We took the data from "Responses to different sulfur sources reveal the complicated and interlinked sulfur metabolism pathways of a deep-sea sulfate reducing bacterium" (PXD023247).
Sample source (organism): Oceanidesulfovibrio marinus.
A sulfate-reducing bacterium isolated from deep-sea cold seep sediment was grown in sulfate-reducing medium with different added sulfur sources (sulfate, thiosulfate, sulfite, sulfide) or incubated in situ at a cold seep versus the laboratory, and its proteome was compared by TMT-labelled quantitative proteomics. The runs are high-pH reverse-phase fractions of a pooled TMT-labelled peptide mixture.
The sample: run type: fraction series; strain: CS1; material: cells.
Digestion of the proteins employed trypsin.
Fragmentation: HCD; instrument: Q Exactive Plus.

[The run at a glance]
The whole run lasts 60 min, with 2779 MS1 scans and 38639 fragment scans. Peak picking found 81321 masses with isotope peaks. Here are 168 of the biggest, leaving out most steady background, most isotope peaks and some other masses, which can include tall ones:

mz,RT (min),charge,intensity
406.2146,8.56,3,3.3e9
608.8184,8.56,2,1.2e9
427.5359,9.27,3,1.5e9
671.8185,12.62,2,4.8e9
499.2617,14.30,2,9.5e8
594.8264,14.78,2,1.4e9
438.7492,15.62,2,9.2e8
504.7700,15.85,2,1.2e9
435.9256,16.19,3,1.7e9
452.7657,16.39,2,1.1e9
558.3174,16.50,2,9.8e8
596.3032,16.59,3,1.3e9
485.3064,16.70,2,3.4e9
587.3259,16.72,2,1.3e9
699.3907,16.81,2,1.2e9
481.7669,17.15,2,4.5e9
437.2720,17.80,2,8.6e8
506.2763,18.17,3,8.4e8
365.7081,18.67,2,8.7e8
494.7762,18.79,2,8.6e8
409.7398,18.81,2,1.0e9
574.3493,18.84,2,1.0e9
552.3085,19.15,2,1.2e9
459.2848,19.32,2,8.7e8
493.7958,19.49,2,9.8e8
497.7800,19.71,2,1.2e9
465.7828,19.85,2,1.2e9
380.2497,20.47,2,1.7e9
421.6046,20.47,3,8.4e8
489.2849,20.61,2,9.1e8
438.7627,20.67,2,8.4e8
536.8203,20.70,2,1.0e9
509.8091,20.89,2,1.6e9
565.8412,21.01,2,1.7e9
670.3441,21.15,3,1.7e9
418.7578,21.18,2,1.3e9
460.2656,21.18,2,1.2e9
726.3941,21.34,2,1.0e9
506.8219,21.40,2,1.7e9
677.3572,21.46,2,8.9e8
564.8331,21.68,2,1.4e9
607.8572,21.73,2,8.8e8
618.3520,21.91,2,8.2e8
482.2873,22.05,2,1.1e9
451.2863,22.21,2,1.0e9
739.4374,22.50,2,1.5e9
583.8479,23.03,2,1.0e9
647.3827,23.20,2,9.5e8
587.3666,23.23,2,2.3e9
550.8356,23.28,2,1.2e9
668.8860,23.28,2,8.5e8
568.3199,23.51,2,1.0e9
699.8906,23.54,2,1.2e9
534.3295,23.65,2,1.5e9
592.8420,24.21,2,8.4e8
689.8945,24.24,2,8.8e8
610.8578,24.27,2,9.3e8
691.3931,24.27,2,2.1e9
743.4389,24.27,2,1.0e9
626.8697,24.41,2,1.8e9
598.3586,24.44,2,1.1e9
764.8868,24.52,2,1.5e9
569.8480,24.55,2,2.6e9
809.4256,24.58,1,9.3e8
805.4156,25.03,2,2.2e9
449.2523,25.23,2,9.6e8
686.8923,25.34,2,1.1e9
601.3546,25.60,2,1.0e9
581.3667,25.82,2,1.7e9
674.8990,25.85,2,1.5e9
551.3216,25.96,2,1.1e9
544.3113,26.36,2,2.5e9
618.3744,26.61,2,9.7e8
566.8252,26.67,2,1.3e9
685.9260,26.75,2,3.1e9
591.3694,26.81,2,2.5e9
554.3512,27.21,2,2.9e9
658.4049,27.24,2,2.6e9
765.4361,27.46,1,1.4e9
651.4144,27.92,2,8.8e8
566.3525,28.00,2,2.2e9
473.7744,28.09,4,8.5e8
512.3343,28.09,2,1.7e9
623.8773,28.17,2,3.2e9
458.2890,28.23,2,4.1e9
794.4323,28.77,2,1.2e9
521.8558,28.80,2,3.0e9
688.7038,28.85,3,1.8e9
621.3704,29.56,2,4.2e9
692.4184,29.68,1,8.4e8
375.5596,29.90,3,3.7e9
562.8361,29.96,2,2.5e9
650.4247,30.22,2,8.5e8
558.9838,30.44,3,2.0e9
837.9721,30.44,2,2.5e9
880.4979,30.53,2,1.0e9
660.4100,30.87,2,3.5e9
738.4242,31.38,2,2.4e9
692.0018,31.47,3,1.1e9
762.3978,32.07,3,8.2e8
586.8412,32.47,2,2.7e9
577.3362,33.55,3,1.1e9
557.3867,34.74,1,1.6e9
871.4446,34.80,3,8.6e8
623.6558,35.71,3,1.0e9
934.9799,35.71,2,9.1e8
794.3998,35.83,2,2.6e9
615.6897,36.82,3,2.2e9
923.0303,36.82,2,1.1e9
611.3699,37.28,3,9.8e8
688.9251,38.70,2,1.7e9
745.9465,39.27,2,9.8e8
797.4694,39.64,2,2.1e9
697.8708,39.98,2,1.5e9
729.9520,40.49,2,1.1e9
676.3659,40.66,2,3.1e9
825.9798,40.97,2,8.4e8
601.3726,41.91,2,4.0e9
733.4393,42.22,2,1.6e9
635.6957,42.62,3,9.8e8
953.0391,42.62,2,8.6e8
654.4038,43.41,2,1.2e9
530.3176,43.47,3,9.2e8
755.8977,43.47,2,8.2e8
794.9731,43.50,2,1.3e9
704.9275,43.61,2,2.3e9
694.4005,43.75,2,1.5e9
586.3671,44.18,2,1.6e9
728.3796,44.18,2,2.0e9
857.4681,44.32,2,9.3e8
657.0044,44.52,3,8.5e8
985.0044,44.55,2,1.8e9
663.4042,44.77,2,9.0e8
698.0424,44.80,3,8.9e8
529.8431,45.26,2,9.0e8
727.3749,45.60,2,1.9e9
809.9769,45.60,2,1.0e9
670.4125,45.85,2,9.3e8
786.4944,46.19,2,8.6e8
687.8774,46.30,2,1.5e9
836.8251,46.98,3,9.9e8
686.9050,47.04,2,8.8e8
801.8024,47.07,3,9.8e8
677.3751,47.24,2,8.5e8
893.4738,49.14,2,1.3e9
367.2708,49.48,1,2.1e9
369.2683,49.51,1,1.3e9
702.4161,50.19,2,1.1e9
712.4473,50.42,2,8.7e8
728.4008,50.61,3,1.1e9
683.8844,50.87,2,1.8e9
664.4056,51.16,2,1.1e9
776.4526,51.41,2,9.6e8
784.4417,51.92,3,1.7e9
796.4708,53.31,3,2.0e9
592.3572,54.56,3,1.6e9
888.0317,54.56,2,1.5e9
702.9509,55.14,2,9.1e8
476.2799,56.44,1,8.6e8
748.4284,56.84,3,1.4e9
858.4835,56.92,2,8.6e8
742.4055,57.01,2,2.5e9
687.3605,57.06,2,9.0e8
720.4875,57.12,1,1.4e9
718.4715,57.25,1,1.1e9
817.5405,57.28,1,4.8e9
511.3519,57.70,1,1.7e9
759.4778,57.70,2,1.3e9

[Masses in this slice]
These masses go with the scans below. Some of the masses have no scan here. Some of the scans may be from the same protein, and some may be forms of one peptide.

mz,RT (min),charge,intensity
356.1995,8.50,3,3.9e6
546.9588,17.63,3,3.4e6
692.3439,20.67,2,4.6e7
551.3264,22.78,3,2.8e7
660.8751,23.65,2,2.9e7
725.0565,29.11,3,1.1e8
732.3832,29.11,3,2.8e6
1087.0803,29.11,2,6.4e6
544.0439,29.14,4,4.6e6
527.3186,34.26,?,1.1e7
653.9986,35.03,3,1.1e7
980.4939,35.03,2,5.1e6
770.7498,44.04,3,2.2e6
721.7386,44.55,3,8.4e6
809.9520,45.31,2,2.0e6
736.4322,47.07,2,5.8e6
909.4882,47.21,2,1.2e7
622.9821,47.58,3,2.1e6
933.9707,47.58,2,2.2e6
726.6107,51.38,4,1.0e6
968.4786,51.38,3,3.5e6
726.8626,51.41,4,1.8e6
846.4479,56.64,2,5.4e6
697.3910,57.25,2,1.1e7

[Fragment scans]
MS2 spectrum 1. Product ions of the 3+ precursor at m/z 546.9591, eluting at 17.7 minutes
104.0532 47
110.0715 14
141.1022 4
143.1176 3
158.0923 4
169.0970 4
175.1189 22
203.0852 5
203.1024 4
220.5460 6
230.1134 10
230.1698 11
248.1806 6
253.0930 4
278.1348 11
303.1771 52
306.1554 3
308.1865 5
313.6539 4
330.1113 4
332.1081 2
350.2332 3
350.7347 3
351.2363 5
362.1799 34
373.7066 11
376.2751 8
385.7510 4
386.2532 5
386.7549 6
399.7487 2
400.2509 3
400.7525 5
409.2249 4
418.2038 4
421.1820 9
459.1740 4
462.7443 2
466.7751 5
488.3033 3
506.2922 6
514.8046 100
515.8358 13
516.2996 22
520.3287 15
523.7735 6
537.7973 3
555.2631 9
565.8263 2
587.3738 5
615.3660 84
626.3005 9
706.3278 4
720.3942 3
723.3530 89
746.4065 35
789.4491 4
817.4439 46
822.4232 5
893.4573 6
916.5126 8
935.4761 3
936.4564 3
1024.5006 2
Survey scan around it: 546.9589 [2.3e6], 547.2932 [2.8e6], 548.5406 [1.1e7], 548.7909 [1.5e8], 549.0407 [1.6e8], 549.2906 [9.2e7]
Best hit: (tmt)-GTGAVMAVPAHDQR (0.99)
Fragment ions: imm M 104.0532, imm H 110.0715, internal PA-CO 141.1022, y1-NH3 158.0923, internal PA 169.0970, y1 175.1189, internal MA 203.0852, internal TGA 230.1134, cleaved tag 230.1698, internal HD 253.0930, y4^2 278.1348, y2 303.1771, internal PAH 306.1554, y5^2 313.6539, y6^2 362.1799, y3 418.2038, internal PAHD 421.1820, a4 488.3033, b4 516.2996, y4 555.2631, a5 587.3738, b5 615.3660, y5 626.3005, y6-NH3 706.3278, y6 723.3530, b6 746.4065, a7 789.4491, b7 817.4439, y7 822.4232, y8 893.4573, b8 916.5126, y9 1024.5006

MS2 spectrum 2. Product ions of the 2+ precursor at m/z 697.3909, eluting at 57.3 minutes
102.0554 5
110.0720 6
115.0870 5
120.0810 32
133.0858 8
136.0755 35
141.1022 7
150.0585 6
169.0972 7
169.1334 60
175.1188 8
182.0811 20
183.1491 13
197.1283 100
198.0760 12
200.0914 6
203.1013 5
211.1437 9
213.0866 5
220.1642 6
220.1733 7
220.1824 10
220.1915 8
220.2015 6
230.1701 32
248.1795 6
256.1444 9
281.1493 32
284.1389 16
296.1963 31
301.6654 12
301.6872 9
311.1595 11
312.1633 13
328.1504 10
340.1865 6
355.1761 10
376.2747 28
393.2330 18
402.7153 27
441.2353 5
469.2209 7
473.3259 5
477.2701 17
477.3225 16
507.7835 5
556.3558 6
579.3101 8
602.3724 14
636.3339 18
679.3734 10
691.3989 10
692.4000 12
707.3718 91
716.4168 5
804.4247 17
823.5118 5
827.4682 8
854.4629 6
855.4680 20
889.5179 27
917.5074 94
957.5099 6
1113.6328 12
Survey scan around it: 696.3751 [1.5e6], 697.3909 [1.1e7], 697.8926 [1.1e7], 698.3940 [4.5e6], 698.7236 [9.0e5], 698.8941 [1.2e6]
Best hit: (tmt)-YWGAPIPVVY (0.99)
Fragment ions: imm Y 136.0755, y1 182.0811, cleaved tag 230.1701, y2 281.1493, internal PVV 296.1963, b1 393.2330, y4 477.2701, b2 579.3101, b3 636.3339, a4 679.3734, b4 707.3718, b5 804.4247, a6 889.5179, b6 917.5074, b8 1113.6328

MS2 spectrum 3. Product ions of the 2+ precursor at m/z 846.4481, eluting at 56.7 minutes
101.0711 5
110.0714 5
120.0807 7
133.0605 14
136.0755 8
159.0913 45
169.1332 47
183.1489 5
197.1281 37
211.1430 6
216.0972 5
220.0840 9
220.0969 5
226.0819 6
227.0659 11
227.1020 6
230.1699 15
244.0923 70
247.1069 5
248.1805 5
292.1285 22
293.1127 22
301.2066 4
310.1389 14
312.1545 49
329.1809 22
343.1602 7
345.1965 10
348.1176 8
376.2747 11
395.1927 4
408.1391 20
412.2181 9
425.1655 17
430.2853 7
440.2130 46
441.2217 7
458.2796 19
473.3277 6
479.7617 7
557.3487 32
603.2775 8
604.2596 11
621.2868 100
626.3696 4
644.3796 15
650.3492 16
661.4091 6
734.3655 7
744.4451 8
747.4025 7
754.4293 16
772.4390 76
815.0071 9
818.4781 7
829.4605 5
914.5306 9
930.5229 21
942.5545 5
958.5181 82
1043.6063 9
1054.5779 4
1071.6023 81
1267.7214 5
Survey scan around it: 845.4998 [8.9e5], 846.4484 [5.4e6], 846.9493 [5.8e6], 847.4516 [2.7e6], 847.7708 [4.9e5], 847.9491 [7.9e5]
Best hit: (tmt)-DIVSQWLPVDQY (0.99)
Fragment ions: imm Q 101.0711, imm Y 136.0755, imm W 159.0913, internal PV-CO 169.1332, internal LP-CO 183.1489, internal PV 197.1281, internal LP 211.1430, internal SQ 216.0972, cleaved tag 230.1699, internal DQ 244.0923, y2-H2O 292.1285, y2-NH3 293.1127, y2 310.1389, internal PVD 312.1545, internal VDQ 343.1602, b1 345.1965, y3-NH3 408.1391, y3 425.1655, a2 430.2853, internal PVDQ 440.2130, b2 458.2796, b3 557.3487, y5-H2O 603.2775, y5-NH3 604.2596, y5 621.2868, b4-H2O 626.3696, b4 644.3796, y6 734.3655, a5 744.4451, b5-H2O 754.4293, b5 772.4390, a6 930.5229, b6 958.5181, a7 1043.6063, b7-NH3 1054.5779, b7 1071.6023, b9 1267.7214

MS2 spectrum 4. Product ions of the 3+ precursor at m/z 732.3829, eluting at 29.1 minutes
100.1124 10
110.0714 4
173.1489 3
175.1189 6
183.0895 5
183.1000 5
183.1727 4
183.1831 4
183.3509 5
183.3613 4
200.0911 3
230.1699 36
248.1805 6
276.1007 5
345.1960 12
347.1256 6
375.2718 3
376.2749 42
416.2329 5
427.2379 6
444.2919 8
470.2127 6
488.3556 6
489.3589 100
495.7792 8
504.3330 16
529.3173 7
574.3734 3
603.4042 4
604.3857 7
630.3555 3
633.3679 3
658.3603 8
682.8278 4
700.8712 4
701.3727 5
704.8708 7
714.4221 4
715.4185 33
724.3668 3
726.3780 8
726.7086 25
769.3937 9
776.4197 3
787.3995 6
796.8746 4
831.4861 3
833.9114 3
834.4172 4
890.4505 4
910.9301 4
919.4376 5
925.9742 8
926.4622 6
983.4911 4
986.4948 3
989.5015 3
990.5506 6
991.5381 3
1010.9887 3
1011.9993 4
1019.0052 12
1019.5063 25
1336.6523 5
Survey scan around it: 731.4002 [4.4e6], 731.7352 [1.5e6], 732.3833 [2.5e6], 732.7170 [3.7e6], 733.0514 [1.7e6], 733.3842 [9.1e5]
Best hit: (tmt)-DAIEEQALNENNVQK(tmt) with a sodium ion in place of a proton (+21.982 Da) (unlocalised) (0.90)
Fragment ions: cleaved tag 230.1699, b1 345.1960, y1 376.2749, b2 416.2329, y2 504.3330, b3 529.3173, y3 603.4042, b4 658.3603, y10^2 704.8708, parent-H2O^3 726.3780, parent-NH3^3 726.7086, y11^2 769.3937, b5 787.3995, y5 831.4861, y12^2 833.9114, y12^2 M+1 834.4172, y13^2 890.4505, y14^2 925.9742, b7 986.4948

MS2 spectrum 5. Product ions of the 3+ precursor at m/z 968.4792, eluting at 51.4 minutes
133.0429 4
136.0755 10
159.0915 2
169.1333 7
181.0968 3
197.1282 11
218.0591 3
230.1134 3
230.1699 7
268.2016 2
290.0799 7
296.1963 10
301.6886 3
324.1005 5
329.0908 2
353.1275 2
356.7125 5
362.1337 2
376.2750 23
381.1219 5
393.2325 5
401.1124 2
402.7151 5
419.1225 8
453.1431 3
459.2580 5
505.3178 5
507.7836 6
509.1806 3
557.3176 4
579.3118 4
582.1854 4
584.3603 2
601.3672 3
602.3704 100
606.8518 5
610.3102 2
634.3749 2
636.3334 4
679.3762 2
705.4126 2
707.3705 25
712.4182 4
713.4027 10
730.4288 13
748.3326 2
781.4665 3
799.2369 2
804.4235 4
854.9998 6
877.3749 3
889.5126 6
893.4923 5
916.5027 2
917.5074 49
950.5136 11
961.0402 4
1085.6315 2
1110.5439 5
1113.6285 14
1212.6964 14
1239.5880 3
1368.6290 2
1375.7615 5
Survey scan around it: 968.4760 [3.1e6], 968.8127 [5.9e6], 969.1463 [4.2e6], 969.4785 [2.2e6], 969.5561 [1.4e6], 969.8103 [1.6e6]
Against scan 2, this peptide measures about 1509.65 Da heavier. Recurring here: scan 2's b1, b2, b3, b4, b5, b6 and b8.
Best hit: (tmt)-YWGAPIPVVYC(cam)EEC(cam)GYQPEK(tmt) (0.99)
Fragment ions: imm C(cam) 133.0429, imm Y 136.0755, imm W 159.0915, internal PV-CO 169.1333, internal PV 197.1282, internal C(cam)G 218.0591, cleaved tag 230.1699, internal C(cam)E 290.0799, internal PVV 296.1963, y3^2 301.6886, internal YC(cam) 324.1005, y4-H2O^2 356.7125, y1 376.2750, internal C(cam)GY 381.1219, b1 393.2325, internal C(cam)EE-H2O 401.1124, internal C(cam)EE 419.1225, internal YC(cam)E 453.1431, internal PVVY 459.2580, y2 505.3178, internal C(cam)GYQ 509.1806, b2 579.3118, internal YC(cam)EE 582.1854, y3-H2O 584.3603, y3 602.3704, b3 636.3334, a4 679.3762, b4 707.3705, y4-H2O 712.4182, y4-NH3 713.4027, y4 730.4288, internal PVVYC(cam)E 748.3326, b5 804.4235, a6 889.5126, y5 893.4923, b6 917.5074, y6 950.5136, a8 1085.6315, y7 1110.5439, b8 1113.6285, b9 1212.6964, y8 1239.5880, y9 1368.6290, b10 1375.7615

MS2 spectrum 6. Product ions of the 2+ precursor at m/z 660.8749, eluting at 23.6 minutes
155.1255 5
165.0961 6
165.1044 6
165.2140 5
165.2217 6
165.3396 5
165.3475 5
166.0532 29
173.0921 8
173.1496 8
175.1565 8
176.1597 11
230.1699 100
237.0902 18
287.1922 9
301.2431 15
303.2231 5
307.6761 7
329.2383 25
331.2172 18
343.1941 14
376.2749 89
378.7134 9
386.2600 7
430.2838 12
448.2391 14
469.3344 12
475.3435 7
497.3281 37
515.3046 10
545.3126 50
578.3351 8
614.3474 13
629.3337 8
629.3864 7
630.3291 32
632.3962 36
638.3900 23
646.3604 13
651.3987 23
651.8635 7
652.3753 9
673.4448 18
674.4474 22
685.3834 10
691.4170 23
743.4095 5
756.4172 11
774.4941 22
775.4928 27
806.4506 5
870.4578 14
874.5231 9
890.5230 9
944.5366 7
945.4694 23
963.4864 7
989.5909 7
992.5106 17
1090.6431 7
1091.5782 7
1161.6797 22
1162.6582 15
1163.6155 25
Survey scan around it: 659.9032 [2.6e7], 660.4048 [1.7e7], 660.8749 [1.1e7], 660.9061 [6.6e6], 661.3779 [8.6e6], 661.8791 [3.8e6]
Best hit: (tmt)-VGEDLSDK(tmt) (0.99)
Fragment ions: cleaved tag 230.1699, a1 301.2431, b1 329.2383, y1 376.2749, b2 386.2600, b3 515.3046, y3 578.3351, b4 630.3291, parent-H2O^2 651.8635, y4 691.4170, b5 743.4095, y5 806.4506, b7 945.4694, y7 992.5106
Likely co-fragmented peptide: (tmt)-TVDTPTVK(tmt) (2+), giving b2 430.2838, y2 475.3435, b3 545.3126, b4 646.3604, y4 673.4448, y5 774.4941

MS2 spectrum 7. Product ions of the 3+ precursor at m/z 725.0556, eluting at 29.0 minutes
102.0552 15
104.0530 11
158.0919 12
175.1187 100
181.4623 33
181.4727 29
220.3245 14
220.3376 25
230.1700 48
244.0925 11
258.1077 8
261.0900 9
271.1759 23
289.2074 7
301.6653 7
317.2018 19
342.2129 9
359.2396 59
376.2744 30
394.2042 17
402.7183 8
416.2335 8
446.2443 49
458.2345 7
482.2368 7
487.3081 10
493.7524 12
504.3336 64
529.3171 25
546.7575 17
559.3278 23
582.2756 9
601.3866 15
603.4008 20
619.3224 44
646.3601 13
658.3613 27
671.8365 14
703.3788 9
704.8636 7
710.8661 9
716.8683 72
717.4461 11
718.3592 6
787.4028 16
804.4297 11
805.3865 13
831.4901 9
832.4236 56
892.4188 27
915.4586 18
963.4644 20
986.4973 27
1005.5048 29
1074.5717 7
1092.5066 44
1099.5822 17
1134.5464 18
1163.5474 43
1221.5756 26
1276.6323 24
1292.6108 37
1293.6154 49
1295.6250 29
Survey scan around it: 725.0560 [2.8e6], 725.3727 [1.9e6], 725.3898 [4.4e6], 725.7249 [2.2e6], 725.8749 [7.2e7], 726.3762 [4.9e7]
Against scan 4, this peptide measures about 21.98 Da lighter. Shared peaks include scan 4's b3, b4, b5, b7, y1, y2, y3 and y5.
Best hit: (tmt)-DAIEEQALNENNVQK(tmt) (0.99)
Fragment ions: imm E 102.0552, cleaved tag 230.1700, a1 317.2018, y1 376.2744, b2 416.2335, y2-NH3 487.3081, y2 504.3336, b3 529.3171, y3 603.4008, b4 658.3613, y4 717.4461, b5 787.4028, y5 831.4901, b6 915.4586, b7 986.4973, y7 1074.5717, b8 1099.5822
Likely co-fragmented peptide: (tmt)-SELSGEMEAIR (2+), giving y1 175.1187, y3 359.2396, b2 446.2443, b3 559.3278, y5 619.3224, b4 646.3601, b5 703.3788, y7 805.3865, b6 832.4236, y8 892.4188, b7 963.4644, y9 1005.5048, b8 1092.5066, y10 1134.5464, b9 1163.5474, b10 1276.6323

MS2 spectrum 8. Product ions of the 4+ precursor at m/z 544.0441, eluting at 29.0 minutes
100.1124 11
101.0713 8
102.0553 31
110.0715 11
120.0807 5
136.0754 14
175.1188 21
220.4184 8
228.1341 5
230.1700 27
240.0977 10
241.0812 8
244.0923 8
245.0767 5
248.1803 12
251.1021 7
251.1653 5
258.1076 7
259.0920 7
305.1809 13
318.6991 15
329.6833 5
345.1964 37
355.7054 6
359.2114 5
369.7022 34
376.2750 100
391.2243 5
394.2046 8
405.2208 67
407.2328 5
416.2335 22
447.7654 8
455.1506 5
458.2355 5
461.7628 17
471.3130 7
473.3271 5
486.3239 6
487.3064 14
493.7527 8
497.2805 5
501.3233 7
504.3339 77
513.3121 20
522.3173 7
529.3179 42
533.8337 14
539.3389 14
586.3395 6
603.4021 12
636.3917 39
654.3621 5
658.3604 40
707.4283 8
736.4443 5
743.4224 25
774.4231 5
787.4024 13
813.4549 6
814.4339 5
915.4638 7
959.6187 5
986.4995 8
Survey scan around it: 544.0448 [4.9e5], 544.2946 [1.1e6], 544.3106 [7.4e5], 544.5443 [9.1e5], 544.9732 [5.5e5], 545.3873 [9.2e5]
The same neutral mass as scan 7, in a different charge state and at about the same time. The peaks in common include scan 7's b3, b4, b5, b6, b7, y1, y2 and y3.
Best hit: (tmt)-DAIEEQALNENNVQK(tmt) (0.99)
Fragment ions: imm Q 101.0713, imm E 102.0553, cleaved tag 230.1700, b1 345.1964, y1 376.2750, b2 416.2335, y2-H2O 486.3239, y2-NH3 487.3064, a3 501.3233, y2 504.3339, b3 529.3179, y3 603.4021, b4 658.3604, b5 787.4024, b6 915.4638, b7 986.4995

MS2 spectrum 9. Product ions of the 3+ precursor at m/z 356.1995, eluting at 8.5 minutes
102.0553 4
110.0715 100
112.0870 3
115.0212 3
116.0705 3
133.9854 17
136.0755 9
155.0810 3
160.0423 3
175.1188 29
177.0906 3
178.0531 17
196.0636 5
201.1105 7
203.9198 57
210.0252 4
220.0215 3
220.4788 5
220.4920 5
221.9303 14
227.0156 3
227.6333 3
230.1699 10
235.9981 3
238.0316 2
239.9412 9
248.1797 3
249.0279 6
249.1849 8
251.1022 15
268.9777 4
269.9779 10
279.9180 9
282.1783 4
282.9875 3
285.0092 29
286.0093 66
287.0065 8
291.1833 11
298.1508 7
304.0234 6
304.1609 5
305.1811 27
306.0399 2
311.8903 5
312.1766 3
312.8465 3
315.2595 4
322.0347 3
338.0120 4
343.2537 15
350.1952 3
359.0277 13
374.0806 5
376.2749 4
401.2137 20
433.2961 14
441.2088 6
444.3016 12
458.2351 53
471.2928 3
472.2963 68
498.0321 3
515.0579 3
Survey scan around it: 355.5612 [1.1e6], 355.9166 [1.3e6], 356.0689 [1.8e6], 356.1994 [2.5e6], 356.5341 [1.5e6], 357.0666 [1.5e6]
Best hit: (tmt)-LEHGPER (0.99)
Fragment ions: imm E 102.0553, imm H 110.0715, imm R-NH3 112.0870, internal GP 155.0810, y1 175.1188, y3^2 201.1105, cleaved tag 230.1699, y5^2 298.1508, y2 304.1609, b3^2 305.1811, a1 315.2595, b1 343.2537, parent-H2O^3 350.1952, y3 401.2137, y4-NH3 441.2088, a2 444.3016, y4 458.2351, b2 472.2963

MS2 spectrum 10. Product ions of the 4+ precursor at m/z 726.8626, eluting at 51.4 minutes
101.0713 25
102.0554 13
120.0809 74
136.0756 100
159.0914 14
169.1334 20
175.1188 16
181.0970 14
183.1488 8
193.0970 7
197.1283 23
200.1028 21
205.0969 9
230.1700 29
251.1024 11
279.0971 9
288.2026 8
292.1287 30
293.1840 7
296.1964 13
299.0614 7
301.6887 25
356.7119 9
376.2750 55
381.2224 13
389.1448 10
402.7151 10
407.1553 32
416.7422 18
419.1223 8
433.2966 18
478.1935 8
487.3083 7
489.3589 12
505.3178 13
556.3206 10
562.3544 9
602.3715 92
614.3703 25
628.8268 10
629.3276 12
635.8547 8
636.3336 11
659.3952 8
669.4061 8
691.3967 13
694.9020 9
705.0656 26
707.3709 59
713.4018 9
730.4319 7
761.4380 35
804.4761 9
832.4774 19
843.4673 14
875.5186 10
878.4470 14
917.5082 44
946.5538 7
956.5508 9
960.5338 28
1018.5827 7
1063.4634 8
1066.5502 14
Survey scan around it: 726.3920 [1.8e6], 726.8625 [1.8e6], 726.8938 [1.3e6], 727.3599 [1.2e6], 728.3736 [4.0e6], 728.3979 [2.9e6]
Best hit: (tmt)-YWGAPIPVVYC(cam)EEC(cam)GYQPEK(tmt) at M+1 (0.90)
Fragment ions: imm Q 101.0713, imm E 102.0554, imm Y 136.0756, imm W 159.0914, cleaved tag 230.1700, internal PVV 296.1964, y3^2 301.6887, y4-H2O^2 356.7119, y1 376.2750, internal C(cam)EE 419.1223, y2-H2O 487.3083, y2 505.3178, y3 602.3715, b3 636.3336, b4 707.3709, y4-NH3 713.4018, y4 730.4319, b6 917.5082

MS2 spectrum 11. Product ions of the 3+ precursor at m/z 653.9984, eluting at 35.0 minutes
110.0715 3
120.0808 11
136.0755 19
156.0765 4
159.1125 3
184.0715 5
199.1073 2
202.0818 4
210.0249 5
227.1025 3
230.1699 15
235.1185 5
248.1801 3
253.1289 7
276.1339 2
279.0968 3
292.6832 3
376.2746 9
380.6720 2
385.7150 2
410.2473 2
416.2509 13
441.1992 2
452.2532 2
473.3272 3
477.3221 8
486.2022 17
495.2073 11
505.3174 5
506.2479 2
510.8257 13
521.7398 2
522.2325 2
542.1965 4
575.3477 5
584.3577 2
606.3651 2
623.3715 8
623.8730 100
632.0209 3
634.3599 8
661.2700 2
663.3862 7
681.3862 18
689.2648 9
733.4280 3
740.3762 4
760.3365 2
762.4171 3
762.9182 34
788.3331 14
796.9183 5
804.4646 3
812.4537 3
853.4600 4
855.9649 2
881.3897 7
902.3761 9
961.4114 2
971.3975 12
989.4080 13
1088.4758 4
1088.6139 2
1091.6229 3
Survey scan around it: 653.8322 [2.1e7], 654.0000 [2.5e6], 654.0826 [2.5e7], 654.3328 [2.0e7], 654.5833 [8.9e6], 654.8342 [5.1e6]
Best hit: (tmt)-M(ox)EPYDFQAVEEK(tmt) (0.90)
Fragment ions: imm F 120.0808, imm Y 136.0755, cleaved tag 230.1699, y1 376.2746, y2 505.3174, b2 506.2479, y3 634.3599, y4 733.4280, y5 804.4646, b5 881.3897

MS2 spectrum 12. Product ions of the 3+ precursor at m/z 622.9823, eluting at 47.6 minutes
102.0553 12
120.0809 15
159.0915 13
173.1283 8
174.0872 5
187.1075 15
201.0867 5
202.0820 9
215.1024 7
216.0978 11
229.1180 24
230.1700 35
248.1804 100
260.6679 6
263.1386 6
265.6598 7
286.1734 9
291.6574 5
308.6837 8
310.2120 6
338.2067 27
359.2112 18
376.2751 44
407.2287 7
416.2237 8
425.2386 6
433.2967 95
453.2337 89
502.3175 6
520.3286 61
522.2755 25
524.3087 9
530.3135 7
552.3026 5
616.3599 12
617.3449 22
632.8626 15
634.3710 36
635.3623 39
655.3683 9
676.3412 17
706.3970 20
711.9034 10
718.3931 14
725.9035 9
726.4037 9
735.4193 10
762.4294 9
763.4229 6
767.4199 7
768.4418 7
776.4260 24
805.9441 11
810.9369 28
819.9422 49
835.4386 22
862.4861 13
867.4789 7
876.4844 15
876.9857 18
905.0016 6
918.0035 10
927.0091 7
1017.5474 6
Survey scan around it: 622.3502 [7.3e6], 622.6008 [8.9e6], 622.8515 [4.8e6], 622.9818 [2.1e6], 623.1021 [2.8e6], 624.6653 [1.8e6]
Best hit: (tmt)-YYVLEM(ox)FPYPSGR (0.90)
Fragment ions: imm E 102.0553, imm F 120.0809, cleaved tag 230.1700, y4 416.2237, b3 655.3683, y6 676.3412, b4 768.4418

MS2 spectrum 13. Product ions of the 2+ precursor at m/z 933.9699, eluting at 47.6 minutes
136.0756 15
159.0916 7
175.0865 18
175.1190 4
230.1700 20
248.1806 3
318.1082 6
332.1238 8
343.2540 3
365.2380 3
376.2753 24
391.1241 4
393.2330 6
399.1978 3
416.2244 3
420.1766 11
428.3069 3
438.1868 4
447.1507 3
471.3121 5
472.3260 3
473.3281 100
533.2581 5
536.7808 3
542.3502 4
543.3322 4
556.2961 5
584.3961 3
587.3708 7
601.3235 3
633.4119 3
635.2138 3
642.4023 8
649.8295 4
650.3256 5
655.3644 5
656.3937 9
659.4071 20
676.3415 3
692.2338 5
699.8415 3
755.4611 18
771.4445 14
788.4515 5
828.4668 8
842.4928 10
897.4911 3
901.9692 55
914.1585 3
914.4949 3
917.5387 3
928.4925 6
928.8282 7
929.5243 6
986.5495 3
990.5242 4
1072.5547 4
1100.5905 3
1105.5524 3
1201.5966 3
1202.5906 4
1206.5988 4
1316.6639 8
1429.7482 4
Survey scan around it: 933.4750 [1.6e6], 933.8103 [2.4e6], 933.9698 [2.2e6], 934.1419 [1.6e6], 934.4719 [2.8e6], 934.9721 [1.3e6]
The same neutral mass as scan 12, at another charge and at about the same time. The peaks in common include that scan's b3, y4 and y6.
Best hit: (tmt)-YYVLEM(ox)FPYPSGR (0.90)
Fragment ions: imm Y 136.0756, y1 175.1190, cleaved tag 230.1700, a1 365.2380, b1 393.2330, y4-NH3 399.1978, y4 416.2244, b2 556.2961, b3 655.3644, y6 676.3415, b5 897.4911, parent-CH4SO^2 901.9692

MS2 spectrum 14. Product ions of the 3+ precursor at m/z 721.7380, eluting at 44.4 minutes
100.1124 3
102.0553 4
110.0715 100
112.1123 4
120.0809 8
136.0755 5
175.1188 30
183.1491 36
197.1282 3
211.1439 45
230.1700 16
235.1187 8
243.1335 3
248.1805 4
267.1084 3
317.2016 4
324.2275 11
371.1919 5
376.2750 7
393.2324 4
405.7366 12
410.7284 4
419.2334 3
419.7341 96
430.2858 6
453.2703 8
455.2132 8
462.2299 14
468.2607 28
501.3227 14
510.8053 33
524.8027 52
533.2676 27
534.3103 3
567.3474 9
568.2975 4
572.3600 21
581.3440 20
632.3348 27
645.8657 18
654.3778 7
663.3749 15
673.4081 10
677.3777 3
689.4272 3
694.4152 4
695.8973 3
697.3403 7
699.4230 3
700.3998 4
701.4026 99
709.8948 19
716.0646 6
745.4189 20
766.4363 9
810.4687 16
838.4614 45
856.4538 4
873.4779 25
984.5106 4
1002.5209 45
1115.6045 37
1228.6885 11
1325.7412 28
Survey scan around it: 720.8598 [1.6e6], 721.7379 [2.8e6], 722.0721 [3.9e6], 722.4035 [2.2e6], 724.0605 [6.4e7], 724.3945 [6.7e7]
Best hit: (tmt)-SLAAEHPLIEQLVAGTER (0.99)
Fragment ions: imm E 102.0553, imm H 110.0715, y1 175.1188, internal PL-CO 183.1491, internal PL 211.1439, cleaved tag 230.1700, internal HP 235.1187, internal IE 243.1335, internal EH 267.1084, b1 317.2016, internal PLI 324.2275, internal IEQ 371.1919, b6-H2O^2 410.7284, b6^2 419.7341, b2 430.2858, internal PLIE 453.2703, y4 462.2299, b7^2 468.2607, b3 501.3227, b8^2 524.8027, y5 533.2676, b4 572.3600, b9^2 581.3440, y6 632.3348, b10^2 645.8657, y12^2 663.3749, a5 673.4081, internal PLIEQL 694.4152, b5 701.4026, b11^2 709.8948, parent-NH3^3 716.0646, y7 745.4189, b12^2 766.4363, a6 810.4687, b6 838.4614, y8-NH3 856.4538, y8 873.4779, y9-H2O 984.5106, y9 1002.5209, y10 1115.6045, y11 1228.6885, y12 1325.7412

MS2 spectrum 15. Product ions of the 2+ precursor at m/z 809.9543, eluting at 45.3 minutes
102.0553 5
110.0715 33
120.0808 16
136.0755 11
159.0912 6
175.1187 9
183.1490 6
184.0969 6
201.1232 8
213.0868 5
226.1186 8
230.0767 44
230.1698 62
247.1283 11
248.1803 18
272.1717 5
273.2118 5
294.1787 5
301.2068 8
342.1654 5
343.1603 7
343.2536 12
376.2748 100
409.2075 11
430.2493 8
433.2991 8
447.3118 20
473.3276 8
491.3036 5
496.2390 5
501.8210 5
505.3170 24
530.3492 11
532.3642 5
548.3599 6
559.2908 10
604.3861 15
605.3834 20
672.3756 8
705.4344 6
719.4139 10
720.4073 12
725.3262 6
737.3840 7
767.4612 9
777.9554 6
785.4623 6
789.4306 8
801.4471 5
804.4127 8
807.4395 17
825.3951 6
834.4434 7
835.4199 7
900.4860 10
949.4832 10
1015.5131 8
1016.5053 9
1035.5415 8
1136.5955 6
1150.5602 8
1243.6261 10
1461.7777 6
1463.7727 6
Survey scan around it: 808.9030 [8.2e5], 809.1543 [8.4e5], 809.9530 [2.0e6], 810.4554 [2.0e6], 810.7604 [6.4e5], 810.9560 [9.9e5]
Best hit: (tmt)-AEELLDDLDK(tmt) (0.99)
Fragment ions: imm E 102.0553, cleaved tag 230.1698, a1 273.2118, b1 301.2068, y1 376.2748, y5-NH3^2 409.2075, b2 430.2493, y2 491.3036, b3 559.2908, y3 604.3861, b4 672.3756, y4 719.4139, b5 785.4623, y5 834.4434, b6 900.4860, b7 1015.5131, b9 1243.6261

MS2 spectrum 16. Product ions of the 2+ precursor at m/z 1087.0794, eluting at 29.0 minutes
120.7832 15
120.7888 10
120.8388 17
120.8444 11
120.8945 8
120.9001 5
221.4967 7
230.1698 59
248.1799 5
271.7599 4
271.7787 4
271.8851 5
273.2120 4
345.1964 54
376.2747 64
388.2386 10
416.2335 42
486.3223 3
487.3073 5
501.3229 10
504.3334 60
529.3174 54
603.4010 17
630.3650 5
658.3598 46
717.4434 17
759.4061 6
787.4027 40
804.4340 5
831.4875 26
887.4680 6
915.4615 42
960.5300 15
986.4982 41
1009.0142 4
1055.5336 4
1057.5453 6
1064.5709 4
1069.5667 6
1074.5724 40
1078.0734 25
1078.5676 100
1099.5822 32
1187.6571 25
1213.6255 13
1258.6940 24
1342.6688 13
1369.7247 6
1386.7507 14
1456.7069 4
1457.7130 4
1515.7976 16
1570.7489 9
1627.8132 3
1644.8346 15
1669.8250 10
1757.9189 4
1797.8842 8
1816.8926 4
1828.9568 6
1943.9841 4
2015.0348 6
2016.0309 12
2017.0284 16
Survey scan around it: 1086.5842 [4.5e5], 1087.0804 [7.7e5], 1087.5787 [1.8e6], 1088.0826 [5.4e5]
Same neutral mass as scan 7, at another charge and at about the same time. Recurring here: that scan's b7, b8, y1, y2, y3, y4, y5 and y7.
Best hit: (tmt)-DAIEEQALNENNVQK(tmt) (0.99)
Fragment ions: cleaved tag 230.1698, b1 345.1964, y1 376.2747, a2 388.2386, b2 416.2335, y2-H2O 486.3223, y2-NH3 487.3073, a3 501.3229, y2 504.3334, b3 529.3174, y3 603.4010, a4 630.3650, b4 658.3598, y4 717.4434, a5 759.4061, b5 787.4027, y5 831.4875, a6 887.4680, b6 915.4615, y6 960.5300, b7 986.4982, y7-NH3 1057.5453, y7 1074.5724, parent-H2O^2 1078.0734, parent-NH3^2 1078.5676, b8 1099.5822, y8 1187.6571, b9 1213.6255, y9 1258.6940, b10 1342.6688, y10-NH3 1369.7247, y10 1386.7507, b11 1456.7069, b11 M+1 1457.7130, y11 1515.7976, b12 1570.7489, y12-NH3 1627.8132, y12 1644.8346, b13 1669.8250, y13 1757.9189, b14 1797.8842, y14 1828.9568

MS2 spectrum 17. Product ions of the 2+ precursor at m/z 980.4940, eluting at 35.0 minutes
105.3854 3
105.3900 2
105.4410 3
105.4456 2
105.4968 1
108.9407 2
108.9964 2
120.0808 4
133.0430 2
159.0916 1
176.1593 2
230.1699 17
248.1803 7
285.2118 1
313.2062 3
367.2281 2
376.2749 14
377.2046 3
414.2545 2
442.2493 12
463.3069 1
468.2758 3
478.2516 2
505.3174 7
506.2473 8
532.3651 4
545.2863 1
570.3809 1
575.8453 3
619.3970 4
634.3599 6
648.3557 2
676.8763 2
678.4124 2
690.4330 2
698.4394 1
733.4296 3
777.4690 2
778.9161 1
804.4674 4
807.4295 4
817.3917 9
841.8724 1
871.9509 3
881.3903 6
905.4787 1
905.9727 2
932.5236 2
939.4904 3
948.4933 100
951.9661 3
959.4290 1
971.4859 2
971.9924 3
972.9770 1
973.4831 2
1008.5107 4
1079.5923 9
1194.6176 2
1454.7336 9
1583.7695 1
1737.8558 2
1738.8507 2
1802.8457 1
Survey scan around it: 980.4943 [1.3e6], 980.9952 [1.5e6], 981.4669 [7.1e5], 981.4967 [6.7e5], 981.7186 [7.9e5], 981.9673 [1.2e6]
Same neutral mass as scan 11, at another charge and at about the same time. Recurring here: scan 11's b2, b5, y1, y2, y3, y4 and y5.
Best hit: (tmt)-M(ox)EPYDFQAVEEK(tmt) (0.99)
Fragment ions: imm F 120.0808, cleaved tag 230.1699, y1 376.2749, b1 377.2046, b2-CH4SO 442.2493, a2 478.2516, y2 505.3174, b2 506.2473, y3 634.3599, y4 733.4296, y5 804.4674, b5-CH4SO 817.3917, b5 881.3903, y6 932.5236, parent-CH4SO^2 948.4933, parent-H2O^2 971.4859, parent-H2O^2 M+1 971.9924, y7 1079.5923, y8 1194.6176, y10 1454.7336, y11 1583.7695

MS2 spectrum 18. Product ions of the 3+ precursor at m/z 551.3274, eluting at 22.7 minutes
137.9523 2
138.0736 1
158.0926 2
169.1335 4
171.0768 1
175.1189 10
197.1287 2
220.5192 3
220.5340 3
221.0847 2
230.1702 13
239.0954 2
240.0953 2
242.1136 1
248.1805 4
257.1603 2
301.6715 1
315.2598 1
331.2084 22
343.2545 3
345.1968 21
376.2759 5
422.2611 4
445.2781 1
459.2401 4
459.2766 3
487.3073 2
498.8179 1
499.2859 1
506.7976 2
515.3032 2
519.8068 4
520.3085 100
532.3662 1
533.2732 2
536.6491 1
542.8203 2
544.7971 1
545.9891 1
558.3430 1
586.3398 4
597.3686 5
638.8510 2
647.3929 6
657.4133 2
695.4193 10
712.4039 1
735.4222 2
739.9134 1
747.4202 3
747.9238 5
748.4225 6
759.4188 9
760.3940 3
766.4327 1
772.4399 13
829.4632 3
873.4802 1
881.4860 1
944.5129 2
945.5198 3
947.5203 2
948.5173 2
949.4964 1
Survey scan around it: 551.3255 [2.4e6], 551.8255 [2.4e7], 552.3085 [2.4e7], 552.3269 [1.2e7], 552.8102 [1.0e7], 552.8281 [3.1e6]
Best hit: no reliable match

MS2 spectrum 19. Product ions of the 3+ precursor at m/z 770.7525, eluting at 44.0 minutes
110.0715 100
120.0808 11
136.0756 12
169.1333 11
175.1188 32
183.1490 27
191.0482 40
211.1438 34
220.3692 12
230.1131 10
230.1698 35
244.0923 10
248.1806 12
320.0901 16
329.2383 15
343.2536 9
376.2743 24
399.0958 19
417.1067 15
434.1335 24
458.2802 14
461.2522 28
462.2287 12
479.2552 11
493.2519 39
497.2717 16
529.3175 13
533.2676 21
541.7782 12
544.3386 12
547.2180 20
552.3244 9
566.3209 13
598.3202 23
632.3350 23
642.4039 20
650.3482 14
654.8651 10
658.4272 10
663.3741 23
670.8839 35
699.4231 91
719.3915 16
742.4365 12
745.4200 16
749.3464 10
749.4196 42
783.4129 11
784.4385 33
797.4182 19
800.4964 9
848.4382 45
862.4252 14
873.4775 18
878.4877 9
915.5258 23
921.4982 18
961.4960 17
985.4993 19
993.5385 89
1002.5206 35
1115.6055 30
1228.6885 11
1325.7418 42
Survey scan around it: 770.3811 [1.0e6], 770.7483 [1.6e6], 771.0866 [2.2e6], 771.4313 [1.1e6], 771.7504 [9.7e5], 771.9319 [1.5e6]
Against scan 14, this peptide measures about 147.04 Da heavier. Recurring here: that scan's y6, y7, y8, y9, y10, y11, y12 and y12^2. Shifted by that mass, divided by the ion's charge: that scan's b4 to 719.3915 (b5 here), b5 to 848.4382 (b6 here), b6 to 985.4993 (b7 here), b6^2 to 493.2519 (b7^2 here), b7^2 to 541.7782 (b8^2 here).
Best hit: (tmt)-M(ox)SLAAEHPLIEQLVAGTER (0.99)
Fragment ions: imm H 110.0715, y1 175.1188, internal AGT 230.1131, cleaved tag 230.1698, y4 462.2287, b7^2 493.2519, y5 533.2676, b8^2 541.7782, b9^2 598.3202, y6 632.3350, b10^2 654.8651, y12^2 663.3741, b5 719.3915, y7 745.4200, parent-CH4SO^3 749.4196, b12^2 783.4129, b6-CH4SO 784.4385, b6 848.4382, y8 873.4775, b7-CH4SO 921.4982, b7 985.4993, y9 1002.5206, y10 1115.6055, y11 1228.6885, y12 1325.7418

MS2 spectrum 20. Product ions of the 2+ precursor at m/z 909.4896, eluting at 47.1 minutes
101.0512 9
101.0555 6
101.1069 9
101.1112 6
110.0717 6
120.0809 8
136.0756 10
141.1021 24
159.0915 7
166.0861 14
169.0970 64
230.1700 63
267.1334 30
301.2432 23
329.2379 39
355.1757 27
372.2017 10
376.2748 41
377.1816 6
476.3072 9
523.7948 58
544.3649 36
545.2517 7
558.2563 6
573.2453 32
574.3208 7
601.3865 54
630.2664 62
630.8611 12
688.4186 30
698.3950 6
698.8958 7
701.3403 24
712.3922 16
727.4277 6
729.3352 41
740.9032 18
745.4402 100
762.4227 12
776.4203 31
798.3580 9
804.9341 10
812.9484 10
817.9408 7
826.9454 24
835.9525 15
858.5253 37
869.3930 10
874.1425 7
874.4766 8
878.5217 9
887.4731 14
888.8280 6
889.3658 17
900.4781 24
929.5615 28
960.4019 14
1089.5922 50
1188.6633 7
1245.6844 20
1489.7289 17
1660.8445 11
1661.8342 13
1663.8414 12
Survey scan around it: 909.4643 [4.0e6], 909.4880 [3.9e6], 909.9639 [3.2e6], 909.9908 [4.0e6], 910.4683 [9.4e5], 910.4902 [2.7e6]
Best hit: (tmt)-VFTTRPDTLYGATF (0.99)
Fragment ions: imm F 120.0809, imm Y 136.0756, y1 166.0861, cleaved tag 230.1700, y2 267.1334, a1 301.2432, b1 329.2379, y4-H2O 377.1816, b2 476.3072, b7^2 523.7948, y5 558.2563, b8^2 574.3208, b9^2 630.8611, b10^2 712.3922, b11^2 740.9032, b12^2 776.4203, b13-H2O^2 817.9408, b13^2 826.9454, parent-H2O^2 900.4781, y13 1489.7289

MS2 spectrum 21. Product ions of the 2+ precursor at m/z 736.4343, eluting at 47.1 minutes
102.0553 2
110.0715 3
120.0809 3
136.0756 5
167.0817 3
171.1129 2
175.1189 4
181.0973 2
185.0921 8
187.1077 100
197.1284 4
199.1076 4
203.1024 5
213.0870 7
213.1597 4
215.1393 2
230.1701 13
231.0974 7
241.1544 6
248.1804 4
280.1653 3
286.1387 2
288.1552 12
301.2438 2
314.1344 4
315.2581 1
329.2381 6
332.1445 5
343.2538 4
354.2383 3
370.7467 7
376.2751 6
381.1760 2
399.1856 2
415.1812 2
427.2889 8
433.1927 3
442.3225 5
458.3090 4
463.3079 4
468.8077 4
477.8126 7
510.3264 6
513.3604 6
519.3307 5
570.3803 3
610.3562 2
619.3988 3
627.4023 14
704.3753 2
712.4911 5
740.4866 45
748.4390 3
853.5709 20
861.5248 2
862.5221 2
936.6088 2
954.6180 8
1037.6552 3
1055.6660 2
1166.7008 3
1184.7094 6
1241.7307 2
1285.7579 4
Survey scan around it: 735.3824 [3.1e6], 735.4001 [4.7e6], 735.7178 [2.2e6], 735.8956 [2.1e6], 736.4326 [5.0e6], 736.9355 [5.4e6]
Best hit: (tmt)-VLAGGIITTETPA (0.99)
Fragment ions: imm E 102.0553, internal GI 171.1129, internal TP-H2O 181.0973, internal TT-H2O 185.0921, y2 187.1077, internal IT-H2O 197.1284, internal TP 199.1076, internal TT 203.1024, internal TE-H2O 213.0870, internal IT 215.1393, cleaved tag 230.1701, internal TE 231.0974, y3 288.1552, a1 301.2438, internal TTE-H2O 314.1344, b1 329.2381, internal TTE 332.1445, y4-H2O 399.1856, internal TTET 433.1927, b2 442.3225, b3 513.3604, b4 570.3803, b5 627.4023, a6 712.4911, b6 740.4866, b7 853.5709, b8-H2O 936.6088, b8 954.6180, b9-H2O 1037.6552, b9 1055.6660, b10-H2O 1166.7008, b10 1184.7094, b11 1285.7579

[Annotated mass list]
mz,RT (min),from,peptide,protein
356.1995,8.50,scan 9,(tmt)-LEHGPER,mnmA
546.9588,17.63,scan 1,(tmt)-GTGAVMAVPAHDQR,leuS
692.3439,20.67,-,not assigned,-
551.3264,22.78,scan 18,not assigned,-
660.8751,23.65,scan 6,(tmt)-VGEDLSDK(tmt),leuS
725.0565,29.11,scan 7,(tmt)-DAIEEQALNENNVQK(tmt),leuS
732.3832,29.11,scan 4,"(tmt)-DAIEEQALNENNVQK(tmt) and a sodium ion in place of a proton (+21.982 Da), position not fixed by the fragments",leuS
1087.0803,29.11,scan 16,(tmt)-DAIEEQALNENNVQK(tmt),leuS
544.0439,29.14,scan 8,(tmt)-DAIEEQALNENNVQK(tmt),leuS
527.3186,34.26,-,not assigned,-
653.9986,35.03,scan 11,(tmt)-M(ox)EPYDFQAVEEK(tmt),leuS
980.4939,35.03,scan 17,(tmt)-M(ox)EPYDFQAVEEK(tmt),leuS
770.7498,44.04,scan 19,(tmt)-M(ox)SLAAEHPLIEQLVAGTER,leuS
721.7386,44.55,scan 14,(tmt)-SLAAEHPLIEQLVAGTER,leuS
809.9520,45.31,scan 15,(tmt)-AEELLDDLDK(tmt),leuS
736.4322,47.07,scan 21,(tmt)-VLAGGIITTETPA,mnmA
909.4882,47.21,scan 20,(tmt)-VFTTRPDTLYGATF,leuS
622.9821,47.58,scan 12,(tmt)-YYVLEM(ox)FPYPSGR,leuS
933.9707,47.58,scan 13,(tmt)-YYVLEM(ox)FPYPSGR,leuS
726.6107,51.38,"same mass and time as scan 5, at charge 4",(tmt)-YWGAPIPVVYC(cam)EEC(cam)GYQPEK(tmt),leuS
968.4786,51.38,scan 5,(tmt)-YWGAPIPVVYC(cam)EEC(cam)GYQPEK(tmt),leuS
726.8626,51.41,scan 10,(tmt)-YWGAPIPVVYC(cam)EEC(cam)GYQPEK(tmt) at M+1,leuS
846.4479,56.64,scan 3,(tmt)-DIVSQWLPVDQY,leuS
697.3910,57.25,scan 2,(tmt)-YWGAPIPVVY,leuS

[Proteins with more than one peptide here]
- Scans 1, 2, 3, 4, 5, 6, 7, 8, 10, 11, 12, 13, 14, 15, 16, 17, 19 and 20: 12 peptides of Leucine--tRNA ligase (leuS, A0ABX6NDF9). These scans cover residues 1-12, 34-46, 198-207, 246-278, 335-348, 432-451, 524-535, 685-692 and 799-813 of its 836 residues.
- Scans 9 and 21: 2 peptides of tRNA-specific 2-thiouridylase MnmA (mnmA, A0ABX6NMF9). These scans cover residues 170-176 and 385-397 of its 397 residues.